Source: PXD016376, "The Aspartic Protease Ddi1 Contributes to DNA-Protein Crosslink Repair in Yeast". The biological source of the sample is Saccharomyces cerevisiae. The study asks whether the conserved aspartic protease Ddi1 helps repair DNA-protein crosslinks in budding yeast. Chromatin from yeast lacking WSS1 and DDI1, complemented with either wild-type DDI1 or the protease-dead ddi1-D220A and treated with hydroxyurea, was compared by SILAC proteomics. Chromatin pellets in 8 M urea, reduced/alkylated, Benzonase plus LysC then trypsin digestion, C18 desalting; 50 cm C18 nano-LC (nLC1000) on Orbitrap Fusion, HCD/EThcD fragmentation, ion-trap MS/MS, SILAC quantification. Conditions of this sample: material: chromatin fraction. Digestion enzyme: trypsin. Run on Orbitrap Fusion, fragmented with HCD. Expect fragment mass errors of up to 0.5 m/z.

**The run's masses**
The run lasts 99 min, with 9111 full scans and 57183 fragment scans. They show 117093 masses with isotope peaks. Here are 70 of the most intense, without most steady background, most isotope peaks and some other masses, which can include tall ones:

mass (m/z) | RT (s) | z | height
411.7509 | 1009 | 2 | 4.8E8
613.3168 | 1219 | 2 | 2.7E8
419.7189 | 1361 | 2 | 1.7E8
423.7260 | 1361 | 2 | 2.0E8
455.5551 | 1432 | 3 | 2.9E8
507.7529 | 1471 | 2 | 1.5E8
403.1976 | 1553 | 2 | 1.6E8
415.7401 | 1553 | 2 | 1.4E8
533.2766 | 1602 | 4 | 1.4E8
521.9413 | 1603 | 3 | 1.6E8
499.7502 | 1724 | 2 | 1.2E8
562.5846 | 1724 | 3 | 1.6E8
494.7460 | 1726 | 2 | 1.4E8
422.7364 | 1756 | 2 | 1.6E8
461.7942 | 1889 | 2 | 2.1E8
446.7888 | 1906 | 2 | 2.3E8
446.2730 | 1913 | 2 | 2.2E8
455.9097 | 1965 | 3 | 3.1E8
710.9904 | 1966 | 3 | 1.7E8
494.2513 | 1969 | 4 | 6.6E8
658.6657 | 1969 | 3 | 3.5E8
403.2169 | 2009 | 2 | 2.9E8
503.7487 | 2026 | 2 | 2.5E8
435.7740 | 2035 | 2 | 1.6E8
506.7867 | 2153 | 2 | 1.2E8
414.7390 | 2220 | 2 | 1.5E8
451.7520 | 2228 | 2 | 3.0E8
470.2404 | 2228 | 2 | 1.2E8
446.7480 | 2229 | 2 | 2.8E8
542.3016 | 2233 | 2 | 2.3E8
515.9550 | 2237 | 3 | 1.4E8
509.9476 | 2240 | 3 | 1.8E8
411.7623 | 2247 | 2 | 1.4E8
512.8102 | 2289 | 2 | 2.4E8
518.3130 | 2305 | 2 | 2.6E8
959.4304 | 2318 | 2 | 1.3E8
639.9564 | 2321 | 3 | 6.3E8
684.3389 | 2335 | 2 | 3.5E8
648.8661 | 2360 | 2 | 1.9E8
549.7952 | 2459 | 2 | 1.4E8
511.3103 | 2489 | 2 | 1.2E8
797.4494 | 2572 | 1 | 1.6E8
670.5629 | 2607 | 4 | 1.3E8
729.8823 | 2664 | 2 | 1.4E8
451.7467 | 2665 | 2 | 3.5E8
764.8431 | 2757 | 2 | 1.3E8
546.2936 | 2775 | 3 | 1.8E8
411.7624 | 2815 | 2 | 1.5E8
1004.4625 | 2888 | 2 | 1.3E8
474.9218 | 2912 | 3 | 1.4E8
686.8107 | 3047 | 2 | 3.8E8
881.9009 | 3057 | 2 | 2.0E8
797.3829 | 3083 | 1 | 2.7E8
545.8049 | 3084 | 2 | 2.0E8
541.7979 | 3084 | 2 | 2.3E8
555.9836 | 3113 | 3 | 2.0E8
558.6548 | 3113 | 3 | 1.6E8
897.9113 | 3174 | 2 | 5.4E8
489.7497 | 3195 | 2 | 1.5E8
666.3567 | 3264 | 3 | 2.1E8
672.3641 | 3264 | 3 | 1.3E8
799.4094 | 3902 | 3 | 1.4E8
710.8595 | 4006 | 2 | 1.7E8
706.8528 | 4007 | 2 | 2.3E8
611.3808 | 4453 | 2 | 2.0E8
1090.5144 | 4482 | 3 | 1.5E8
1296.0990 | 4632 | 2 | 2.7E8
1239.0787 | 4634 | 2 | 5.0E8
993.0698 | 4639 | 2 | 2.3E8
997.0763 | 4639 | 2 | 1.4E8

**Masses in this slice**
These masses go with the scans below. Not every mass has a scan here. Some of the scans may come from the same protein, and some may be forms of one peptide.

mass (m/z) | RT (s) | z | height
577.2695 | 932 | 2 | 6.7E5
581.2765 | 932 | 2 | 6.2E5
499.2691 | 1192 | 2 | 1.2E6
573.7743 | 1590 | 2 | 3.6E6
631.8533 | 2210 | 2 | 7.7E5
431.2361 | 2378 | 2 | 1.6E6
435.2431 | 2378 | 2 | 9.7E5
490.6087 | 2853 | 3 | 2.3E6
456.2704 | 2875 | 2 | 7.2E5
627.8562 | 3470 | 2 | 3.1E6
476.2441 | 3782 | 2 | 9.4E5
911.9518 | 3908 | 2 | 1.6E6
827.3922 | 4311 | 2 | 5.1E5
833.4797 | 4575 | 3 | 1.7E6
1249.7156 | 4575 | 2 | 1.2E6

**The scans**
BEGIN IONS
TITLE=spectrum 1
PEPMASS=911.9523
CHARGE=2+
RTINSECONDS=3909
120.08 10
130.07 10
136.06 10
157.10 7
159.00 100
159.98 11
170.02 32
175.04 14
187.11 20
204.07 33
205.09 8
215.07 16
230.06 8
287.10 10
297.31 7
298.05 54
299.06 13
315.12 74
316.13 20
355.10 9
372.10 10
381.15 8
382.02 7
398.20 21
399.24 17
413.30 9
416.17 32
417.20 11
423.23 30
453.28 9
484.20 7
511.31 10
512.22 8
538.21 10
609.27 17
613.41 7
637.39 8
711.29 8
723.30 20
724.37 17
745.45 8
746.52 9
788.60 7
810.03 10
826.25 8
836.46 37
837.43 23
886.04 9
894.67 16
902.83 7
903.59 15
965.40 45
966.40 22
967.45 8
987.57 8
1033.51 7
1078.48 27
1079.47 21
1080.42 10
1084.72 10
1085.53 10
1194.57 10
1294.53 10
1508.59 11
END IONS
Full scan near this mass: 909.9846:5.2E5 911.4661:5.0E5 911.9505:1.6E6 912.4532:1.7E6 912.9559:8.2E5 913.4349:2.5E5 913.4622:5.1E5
Candidate: WQTLTDLELNADTFR
Confidence: 0.99
Protein: 1-(5-phosphoribosyl)-5-[(5-phosphoribosylamino)methylideneamino] imidazole-4-carboxamide isomerase (HIS6, P40545)
Fragment matches: imm. F 120.08, y1-H2O 157.10, y1 175.04, a2 287.10, b2-NH3 298.05, b2 315.12, b3-H2O 398.20, b3 416.17, b3 M+1 417.20, y3 423.23, b4-H2O 511.31, y4 538.21, y5 609.27, b5-NH3 613.41, y6 723.30, b6 745.45, y14-H2O^2 810.03, y7 836.46, y7 M+1 837.43, p-H2O^2 902.83, y8 965.40, y8 M+1 966.40, b8 987.57, y9 1078.48, y9 M+1 1079.47, y11 1294.53, y13 1508.59

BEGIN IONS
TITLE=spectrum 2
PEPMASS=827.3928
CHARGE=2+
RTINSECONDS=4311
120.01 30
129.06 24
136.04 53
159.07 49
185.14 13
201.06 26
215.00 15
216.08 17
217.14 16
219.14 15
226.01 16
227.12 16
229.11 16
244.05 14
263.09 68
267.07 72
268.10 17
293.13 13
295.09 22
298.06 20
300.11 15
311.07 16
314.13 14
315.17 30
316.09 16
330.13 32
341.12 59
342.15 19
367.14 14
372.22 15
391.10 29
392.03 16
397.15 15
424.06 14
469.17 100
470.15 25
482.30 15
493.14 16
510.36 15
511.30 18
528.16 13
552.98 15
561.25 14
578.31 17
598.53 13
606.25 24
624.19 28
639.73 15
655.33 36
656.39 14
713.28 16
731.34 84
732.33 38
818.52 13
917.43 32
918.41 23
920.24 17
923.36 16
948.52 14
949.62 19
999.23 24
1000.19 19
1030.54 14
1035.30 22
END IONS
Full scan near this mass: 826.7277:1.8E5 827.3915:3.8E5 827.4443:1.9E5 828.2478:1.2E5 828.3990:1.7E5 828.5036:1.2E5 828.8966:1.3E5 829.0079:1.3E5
Candidate: MYEEALWPGWKPF
Confidence: 0.99
Protein: Flavohemoprotein (YHB1, P39676)
Fragment matches: imm. F 120.01, imm. Y 136.04, imm. W 159.07, y2 263.09, a2 267.07, b2 295.09, y3 391.10, b3 424.06, b5-H2O 606.25, b5 624.19, y6 731.34, y6 M+1 732.33, p-H2O^2 818.52, y7 917.43, y7 M+1 918.41, b7 923.36, y8 1030.54

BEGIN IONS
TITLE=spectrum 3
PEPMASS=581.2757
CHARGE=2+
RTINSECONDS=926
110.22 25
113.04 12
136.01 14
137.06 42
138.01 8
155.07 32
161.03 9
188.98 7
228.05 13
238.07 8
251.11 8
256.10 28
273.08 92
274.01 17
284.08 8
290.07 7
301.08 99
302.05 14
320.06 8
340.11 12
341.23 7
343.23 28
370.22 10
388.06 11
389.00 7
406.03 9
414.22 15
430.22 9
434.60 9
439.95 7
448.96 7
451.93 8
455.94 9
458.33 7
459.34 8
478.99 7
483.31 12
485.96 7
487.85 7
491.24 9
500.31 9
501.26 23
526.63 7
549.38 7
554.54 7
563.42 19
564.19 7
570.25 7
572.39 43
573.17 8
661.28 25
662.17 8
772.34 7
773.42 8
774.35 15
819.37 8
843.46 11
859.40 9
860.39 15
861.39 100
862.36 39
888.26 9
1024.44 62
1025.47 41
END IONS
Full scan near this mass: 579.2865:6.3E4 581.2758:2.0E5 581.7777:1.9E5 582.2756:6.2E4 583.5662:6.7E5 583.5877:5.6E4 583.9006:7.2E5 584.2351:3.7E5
Candidate: HYSLC(+57.02)SASTK(+8.01)
Confidence: 0.99
Protein: Flavohemoprotein (YHB1, P39676)
Fragment matches: imm. Y 136.01, y1-H2O 137.06, y1 155.07, y2-H2O 238.07, y5^2 251.11, y2 256.10, a2 273.08, b2-NH3 284.08, b2 301.08, y3 343.23, b3-H2O 370.22, b3 388.06, y4 414.22, b4-H2O or y5-H2O 483.31, b4 or y5 501.26, p-H2O^2 572.39, y6 or b5 661.28, y7 774.35, b7 819.37, y8 861.39, y8 M+1 862.36, b8-H2O 888.26, y9 1024.44, y9 M+1 1025.47

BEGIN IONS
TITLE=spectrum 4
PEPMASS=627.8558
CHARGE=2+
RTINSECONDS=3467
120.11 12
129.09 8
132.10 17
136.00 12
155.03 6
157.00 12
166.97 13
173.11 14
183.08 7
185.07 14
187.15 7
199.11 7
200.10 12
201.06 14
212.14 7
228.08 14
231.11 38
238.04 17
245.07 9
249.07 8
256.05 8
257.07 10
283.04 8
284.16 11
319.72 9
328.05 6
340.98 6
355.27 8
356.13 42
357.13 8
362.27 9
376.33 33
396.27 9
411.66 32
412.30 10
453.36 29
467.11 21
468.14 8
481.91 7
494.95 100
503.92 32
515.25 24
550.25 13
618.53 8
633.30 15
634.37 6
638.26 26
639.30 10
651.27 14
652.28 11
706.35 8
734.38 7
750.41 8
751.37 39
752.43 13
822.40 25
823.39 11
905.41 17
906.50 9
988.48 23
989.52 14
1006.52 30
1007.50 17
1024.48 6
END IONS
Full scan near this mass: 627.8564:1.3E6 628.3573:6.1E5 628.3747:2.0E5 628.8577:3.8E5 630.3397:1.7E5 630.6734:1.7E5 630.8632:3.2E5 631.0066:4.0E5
Candidate: VGAQPNALATTVL
Confidence: 0.99
Protein: Flavohemoprotein (YHB1, P39676)
Fragment matches: a2 129.09, y1 132.10, b2 157.00, a3 200.10, b3 228.08, y2 231.11, a4 328.05, b4 356.13, b4 M+1 357.13, b6-NH3 550.25, b7 638.26, b7 M+1 639.30, b8-NH3 734.38, b8 751.37, b8 M+1 752.43, b9 822.40, b9 M+1 823.39, b10-H2O 905.41, b10-H2O M+1 906.50, b11-H2O 1006.52, b11 1024.48

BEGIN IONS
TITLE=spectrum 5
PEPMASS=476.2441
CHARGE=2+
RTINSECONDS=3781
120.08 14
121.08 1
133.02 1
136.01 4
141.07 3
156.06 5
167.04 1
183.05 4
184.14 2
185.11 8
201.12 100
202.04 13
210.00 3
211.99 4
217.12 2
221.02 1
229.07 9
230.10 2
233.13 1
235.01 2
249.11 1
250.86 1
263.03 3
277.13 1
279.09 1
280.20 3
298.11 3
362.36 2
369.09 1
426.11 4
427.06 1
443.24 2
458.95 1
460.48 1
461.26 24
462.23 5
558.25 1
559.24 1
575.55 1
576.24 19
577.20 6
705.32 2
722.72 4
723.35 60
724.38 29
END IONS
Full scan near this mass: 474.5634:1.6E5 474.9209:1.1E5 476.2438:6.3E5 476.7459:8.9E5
Candidate: DIFDYIR(+10.01)
Confidence: 0.99
Protein: Phosphoribomutase (PRM15, Q03262)
Fragment matches: imm. F 120.08, imm. Y 136.01, y1 185.11, a2 201.12, b2 229.07, y2-H2O 280.20, y2 298.11, y3-H2O 443.24, y3 461.26, y3 M+1 462.23, y4 576.24, y4 M+1 577.20, y5-H2O 705.32, y5 723.35, y5 M+1 724.38

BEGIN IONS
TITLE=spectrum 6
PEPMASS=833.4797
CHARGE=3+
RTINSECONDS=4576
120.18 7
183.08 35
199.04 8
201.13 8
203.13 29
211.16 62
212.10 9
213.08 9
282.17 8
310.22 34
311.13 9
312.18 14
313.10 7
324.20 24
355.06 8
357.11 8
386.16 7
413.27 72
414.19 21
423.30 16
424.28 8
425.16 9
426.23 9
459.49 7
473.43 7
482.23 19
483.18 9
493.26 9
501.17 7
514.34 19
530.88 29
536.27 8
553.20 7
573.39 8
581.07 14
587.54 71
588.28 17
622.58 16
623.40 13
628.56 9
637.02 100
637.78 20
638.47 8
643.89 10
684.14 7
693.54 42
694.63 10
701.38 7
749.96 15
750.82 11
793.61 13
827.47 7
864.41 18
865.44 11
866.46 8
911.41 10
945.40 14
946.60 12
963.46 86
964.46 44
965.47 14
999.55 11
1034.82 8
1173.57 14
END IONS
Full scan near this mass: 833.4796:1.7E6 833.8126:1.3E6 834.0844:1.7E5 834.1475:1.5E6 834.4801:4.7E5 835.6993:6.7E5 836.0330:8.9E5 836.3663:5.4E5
Candidate: ELIHQNEVPLVLLSSGVGVTPLLA
Confidence: 0.99
Protein: Flavohemoprotein (YHB1, P39676)
Fragment matches: y2 203.13, y4 413.27, y4 M+1 414.19, b8^2 482.23, b4 493.26, y5 514.34, b9^2 530.88, b10^2 587.54, b11^2 637.02, b12^2 693.54, b13^2 749.96, b14^2 793.61, p-H2O^3 827.47, b7 864.41, b8-H2O 945.40, b8 963.46, b8 M+1 964.46, b10 1173.57

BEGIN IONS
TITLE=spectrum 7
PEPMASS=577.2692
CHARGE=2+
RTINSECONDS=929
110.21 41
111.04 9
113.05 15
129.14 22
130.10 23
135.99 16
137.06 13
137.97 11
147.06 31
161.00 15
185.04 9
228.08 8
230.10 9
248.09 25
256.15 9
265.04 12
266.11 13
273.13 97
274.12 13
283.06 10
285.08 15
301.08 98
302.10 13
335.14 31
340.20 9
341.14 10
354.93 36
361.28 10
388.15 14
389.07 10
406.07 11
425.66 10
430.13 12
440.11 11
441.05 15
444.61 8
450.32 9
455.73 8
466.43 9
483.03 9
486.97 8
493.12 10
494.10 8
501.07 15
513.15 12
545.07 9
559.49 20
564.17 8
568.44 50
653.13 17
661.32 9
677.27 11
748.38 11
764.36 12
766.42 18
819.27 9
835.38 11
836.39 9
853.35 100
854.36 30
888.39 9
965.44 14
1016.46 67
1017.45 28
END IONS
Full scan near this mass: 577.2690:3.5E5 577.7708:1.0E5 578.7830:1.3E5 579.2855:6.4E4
Compared with scan 3, the neutral mass is about 8.01 Da lighter. The peaks in common include that scan's b2, b3 and b7. Moved by the same mass: scan 3's y1 to 147.06, y2 to 248.09, y3 to 335.14, y4 to 406.07, y7 to 766.42.
Candidate: HYSLC(+57.02)SASTK
Confidence: 0.99
Protein: Flavohemoprotein (YHB1, P39676)
Fragment matches: y1-H2O 129.14, imm. Y 135.99, y1 147.06, y2-H2O 230.10, y2 248.09, a2 273.13, b2-H2O 283.06, b2 301.08, y3 335.14, b3 388.15, y4 406.07, y5 493.12, b4 501.07, p-H2O^2 568.44, y6 653.13, b5 661.32, b6 or y7-H2O 748.38, y7 766.42, b7 819.27, y8-H2O 835.38, y8 853.35, y8 M+1 854.36, b8-H2O 888.39, y9 1016.46, y9 M+1 1017.45

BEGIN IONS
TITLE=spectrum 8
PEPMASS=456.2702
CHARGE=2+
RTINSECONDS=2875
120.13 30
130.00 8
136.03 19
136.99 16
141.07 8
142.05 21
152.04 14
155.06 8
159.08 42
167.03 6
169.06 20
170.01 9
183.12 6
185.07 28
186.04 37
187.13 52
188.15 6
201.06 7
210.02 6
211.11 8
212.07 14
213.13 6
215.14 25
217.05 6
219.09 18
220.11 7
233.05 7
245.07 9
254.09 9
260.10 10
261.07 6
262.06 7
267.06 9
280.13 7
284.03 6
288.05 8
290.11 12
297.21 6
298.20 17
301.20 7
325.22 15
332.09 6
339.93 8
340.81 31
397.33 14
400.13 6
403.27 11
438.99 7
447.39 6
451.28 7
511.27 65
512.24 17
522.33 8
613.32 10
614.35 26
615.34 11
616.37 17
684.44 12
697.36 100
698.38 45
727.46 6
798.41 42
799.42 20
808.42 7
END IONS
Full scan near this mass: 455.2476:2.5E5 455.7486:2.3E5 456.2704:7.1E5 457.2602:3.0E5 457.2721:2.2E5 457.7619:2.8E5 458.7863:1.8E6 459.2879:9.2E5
Candidate: LTWNVLR(+10.01)
Confidence: 0.99
Protein: Phosphoribomutase (PRM15, Q03262)
Fragment matches: imm. W 159.08, y1-H2O 167.03, y1 185.07, a2 187.13, b2 215.14, y2-H2O 280.13, y2 298.20, y3 397.33, p-H2O^2 447.39, y4 511.27, y4 M+1 512.24, b5 614.35, b5 M+1 615.34, y5 697.36, y5 M+1 698.38, b6 727.46, y6 798.41, y6 M+1 799.42

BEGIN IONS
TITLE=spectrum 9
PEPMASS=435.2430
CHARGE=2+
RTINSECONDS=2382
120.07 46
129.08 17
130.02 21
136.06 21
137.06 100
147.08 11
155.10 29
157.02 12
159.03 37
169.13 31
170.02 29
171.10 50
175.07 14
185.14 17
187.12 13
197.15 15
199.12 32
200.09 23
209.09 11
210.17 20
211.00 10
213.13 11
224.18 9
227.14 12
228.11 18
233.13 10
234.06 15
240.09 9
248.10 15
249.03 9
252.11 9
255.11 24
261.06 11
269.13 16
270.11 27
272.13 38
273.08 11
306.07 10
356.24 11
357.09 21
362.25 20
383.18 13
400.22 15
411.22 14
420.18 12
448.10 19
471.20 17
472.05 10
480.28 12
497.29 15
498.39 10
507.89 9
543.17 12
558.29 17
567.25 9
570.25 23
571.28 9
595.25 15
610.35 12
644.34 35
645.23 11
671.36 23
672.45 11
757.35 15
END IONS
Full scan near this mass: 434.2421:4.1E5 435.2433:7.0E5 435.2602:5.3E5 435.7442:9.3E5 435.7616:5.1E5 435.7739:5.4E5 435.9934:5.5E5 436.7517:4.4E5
Candidate: WIVAMNK(+8.01)
Confidence: 0.85
Protein: 1-(5-phosphoribosyl)-5-[(5-phosphoribosylamino)methylideneamino] imidazole-4-carboxamide isomerase (HIS6, P40545)
Fragment matches: y1-H2O 137.06, y1 155.10, y2 269.13, a2 272.13, y3-NH3 383.18, y3 400.22, y4 471.20, y5 570.25, y5 M+1 571.28

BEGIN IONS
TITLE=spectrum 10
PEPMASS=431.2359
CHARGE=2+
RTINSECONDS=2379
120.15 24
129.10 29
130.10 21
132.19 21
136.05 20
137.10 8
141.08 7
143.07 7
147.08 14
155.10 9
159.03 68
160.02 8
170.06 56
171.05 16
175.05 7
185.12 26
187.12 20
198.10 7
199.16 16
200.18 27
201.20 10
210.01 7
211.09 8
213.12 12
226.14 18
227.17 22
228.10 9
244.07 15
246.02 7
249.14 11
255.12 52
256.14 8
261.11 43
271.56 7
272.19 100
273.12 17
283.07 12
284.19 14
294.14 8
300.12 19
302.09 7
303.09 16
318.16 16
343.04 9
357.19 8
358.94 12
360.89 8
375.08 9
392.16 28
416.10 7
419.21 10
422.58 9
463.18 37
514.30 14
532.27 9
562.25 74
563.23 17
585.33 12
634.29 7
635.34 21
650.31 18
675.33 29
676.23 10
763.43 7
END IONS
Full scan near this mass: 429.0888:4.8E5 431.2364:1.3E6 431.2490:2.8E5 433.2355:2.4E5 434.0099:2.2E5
Compared with scan 9, this peptide measures about 8.01 Da lighter. Shifted by that mass: that scan's y1 to 147.08, y2 to 261.11, y3 to 392.16, y4 to 463.18, y5 to 562.25.
Candidate: WIVAMNK
Confidence: 0.99
Protein: 1-(5-phosphoribosyl)-5-[(5-phosphoribosylamino)methylideneamino] imidazole-4-carboxamide isomerase (HIS6, P40545)
Fragment matches: y1-H2O 129.10, y1 147.08, y2-NH3 244.07, y2 261.11, a2 272.19, b2 300.12, y3-NH3 375.08, y3 392.16, y4 463.18, y5 562.25, y5 M+1 563.23, y6 675.33, y6 M+1 676.23

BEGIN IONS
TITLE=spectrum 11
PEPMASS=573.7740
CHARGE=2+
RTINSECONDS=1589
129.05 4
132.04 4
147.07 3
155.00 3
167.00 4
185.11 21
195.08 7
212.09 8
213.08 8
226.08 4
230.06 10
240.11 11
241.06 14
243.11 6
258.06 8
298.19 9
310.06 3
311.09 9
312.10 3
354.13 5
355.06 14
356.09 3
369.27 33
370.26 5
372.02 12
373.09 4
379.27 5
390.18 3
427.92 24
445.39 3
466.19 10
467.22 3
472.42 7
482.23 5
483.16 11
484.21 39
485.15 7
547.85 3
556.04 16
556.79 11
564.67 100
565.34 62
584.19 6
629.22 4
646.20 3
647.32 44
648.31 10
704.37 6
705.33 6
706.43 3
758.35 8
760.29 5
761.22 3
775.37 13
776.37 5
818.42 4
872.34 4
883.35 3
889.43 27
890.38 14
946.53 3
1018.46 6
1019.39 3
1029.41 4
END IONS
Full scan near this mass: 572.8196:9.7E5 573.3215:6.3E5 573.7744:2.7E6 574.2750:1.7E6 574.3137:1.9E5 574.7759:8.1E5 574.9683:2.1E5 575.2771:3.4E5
Candidate: QENQYDALR(+10.01)
Confidence: 0.99
Protein: Flavohemoprotein (YHB1, P39676)
Fragment matches: y1-H2O 167.00, y1 185.11, a2 230.06, b2-H2O 240.11, b2-NH3 241.06, b2 258.06, y2 298.19, b3-H2O 354.13, b3-NH3 355.06, b3-NH3 M+1 356.09, y3 369.27, y3 M+1 370.26, b3 372.02, b3 M+1 373.09, y7^2 445.39, y4-H2O 466.19, b4-H2O 482.23, b4-NH3 483.16, y4 484.21, y4 M+1 485.15, p-H2O^2 564.67, y5-H2O 629.22, b5-NH3 646.20, y5 647.32, y5 M+1 648.31, y6-NH3 758.35, b6-H2O 760.29, y6 775.37, y6 M+1 776.37, y7-NH3 872.34, y7 889.43, y7 M+1 890.38, y8 1018.46, y8 M+1 1019.39

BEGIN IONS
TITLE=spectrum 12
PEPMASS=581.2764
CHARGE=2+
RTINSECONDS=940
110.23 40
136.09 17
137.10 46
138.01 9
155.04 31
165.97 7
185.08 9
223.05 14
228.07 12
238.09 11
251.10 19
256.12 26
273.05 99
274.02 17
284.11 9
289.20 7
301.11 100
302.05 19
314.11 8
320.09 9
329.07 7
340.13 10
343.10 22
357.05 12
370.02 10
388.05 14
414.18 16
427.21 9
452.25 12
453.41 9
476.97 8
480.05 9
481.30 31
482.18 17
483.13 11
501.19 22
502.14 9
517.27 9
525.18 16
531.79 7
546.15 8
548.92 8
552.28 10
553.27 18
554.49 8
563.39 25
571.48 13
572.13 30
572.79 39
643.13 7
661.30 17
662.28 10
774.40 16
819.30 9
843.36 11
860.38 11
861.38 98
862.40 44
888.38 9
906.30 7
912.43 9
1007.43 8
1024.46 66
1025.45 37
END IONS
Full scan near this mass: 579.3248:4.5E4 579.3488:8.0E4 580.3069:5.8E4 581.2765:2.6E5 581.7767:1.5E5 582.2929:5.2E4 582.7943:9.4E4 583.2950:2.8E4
Same precursor as scan 3 and at about the same time. Recurring here: that scan's y1, y2, y3, y4, y5^2, y7, y8 and y9.
Candidate: HYSLC(+57.02)SASTK(+8.01)
Confidence: 0.99
Protein: Flavohemoprotein (YHB1, P39676)
Fragment matches: imm. Y 136.09, y1-H2O 137.10, y1 155.04, y2-H2O 238.09, y5^2 251.10, y2 256.12, a2 273.05, b2 301.11, y3 343.10, b3-H2O 370.02, b3 388.05, y4 414.18, b4 or y5 501.19, p-H2O^2 572.13, y6 661.30, y7 774.40, b7 819.30, y8-H2O 843.36, y8 861.38, y8 M+1 862.40, b8-H2O 888.38, b8 906.30, y9 1024.46, y9 M+1 1025.45

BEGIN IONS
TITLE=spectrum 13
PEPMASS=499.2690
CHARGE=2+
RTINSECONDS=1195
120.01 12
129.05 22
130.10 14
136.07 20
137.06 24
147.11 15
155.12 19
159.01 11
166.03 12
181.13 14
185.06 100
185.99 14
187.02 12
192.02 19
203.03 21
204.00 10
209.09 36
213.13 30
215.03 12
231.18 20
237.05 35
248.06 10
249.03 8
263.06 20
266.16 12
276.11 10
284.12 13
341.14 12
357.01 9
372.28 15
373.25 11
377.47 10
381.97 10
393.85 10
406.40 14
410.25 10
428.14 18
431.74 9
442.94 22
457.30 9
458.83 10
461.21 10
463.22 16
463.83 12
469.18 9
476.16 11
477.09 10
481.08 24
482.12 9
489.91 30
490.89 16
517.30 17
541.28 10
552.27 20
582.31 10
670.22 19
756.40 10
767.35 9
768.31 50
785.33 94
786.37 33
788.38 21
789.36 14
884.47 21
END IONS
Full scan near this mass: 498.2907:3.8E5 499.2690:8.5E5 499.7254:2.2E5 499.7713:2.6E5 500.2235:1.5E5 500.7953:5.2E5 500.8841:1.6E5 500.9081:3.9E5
Candidate: LVDELSHGK
Confidence: 0.99
Protein: 1-(5-phosphoribosyl)-5-[(5-phosphoribosylamino)methylideneamino] imidazole-4-carboxamide isomerase (HIS6, P40545)
Fragment matches: y1-H2O 129.05, y1 147.11, a2 185.06, b2 213.13, y3 341.14, y4 428.14, b4 457.30, y5 541.28, b5-H2O 552.27, y6 670.22, y7-NH3 768.31, y7 785.33, y7 M+1 786.37, y8 884.47

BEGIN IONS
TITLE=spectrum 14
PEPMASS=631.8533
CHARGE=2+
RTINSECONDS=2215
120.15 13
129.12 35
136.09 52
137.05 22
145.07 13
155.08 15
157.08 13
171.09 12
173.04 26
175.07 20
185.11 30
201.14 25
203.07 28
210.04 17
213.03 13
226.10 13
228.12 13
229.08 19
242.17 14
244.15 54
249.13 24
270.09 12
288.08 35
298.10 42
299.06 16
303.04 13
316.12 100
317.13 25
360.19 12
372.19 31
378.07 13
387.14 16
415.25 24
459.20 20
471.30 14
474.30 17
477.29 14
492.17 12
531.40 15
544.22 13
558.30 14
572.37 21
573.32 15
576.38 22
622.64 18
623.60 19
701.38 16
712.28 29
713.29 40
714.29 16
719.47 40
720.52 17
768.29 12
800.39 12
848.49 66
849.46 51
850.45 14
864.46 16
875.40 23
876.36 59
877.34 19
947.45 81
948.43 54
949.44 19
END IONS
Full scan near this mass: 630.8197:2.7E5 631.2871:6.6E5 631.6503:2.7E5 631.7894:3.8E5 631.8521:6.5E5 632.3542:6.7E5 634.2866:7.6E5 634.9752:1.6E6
Candidate: SDIVEFTVKPK
Confidence: 0.99
Protein: Flavohemoprotein (YHB1, P39676)
Fragment matches: imm. F 120.15, y1-H2O 129.12, a2 175.07, b2-H2O 185.11, b2 203.07, y2 244.15, a3 288.08, b3-H2O 298.10, b3 316.12, y6^2 360.19, y3 372.19, a4 387.14, b4 415.25, y4 471.30, y8^2 474.30, b5 544.22, y5 572.37, y6-H2O 701.38, y6 719.47, y6 M+1 720.52, y7 848.49, y8 947.45, y8 M+1 948.43

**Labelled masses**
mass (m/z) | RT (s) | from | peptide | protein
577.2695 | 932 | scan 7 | HYSLC(+57.02)SASTK | YHB1
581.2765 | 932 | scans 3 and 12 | HYSLC(+57.02)SASTK(+8.01) | YHB1
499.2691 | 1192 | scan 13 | LVDELSHGK | HIS6
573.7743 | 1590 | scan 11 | QENQYDALR(+10.01) | YHB1
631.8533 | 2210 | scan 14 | SDIVEFTVKPK | YHB1
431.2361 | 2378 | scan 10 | WIVAMNK | HIS6
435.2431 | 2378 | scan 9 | WIVAMNK(+8.01) | HIS6
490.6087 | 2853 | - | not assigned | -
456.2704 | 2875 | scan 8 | LTWNVLR(+10.01) | PRM15
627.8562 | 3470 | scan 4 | VGAQPNALATTVL | YHB1
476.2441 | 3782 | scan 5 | DIFDYIR(+10.01) | PRM15
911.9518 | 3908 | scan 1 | WQTLTDLELNADTFR | HIS6
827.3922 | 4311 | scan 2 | MYEEALWPGWKPF | YHB1
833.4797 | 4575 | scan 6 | ELIHQNEVPLVLLSSGVGVTPLLA | YHB1
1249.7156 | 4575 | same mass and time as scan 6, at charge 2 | ELIHQNEVPLVLLSSGVGVTPLLA | YHB1

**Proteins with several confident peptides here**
- Scans 1, 9, 10 and 13: 3 peptides of 1-(5-phosphoribosyl)-5-[(5-phosphoribosylamino)methylideneamino] imidazole-4-carboxamide isomerase (HIS6, P40545). These scans cover residues 145-166 and 223-231 of its 261 residues.
- Scans 2, 3, 4, 6, 7, 11, 12 and 14: 6 peptides of Flavohemoprotein (YHB1, P39676). These scans cover residues 50-62, 140-152, 162-172, 199-217 and 266-289 of its 399 residues.
- Scans 5 and 8: 2 peptides of Phosphoribomutase (PRM15, Q03262). These scans cover residues 497-503 and 601-607 of its 622 residues.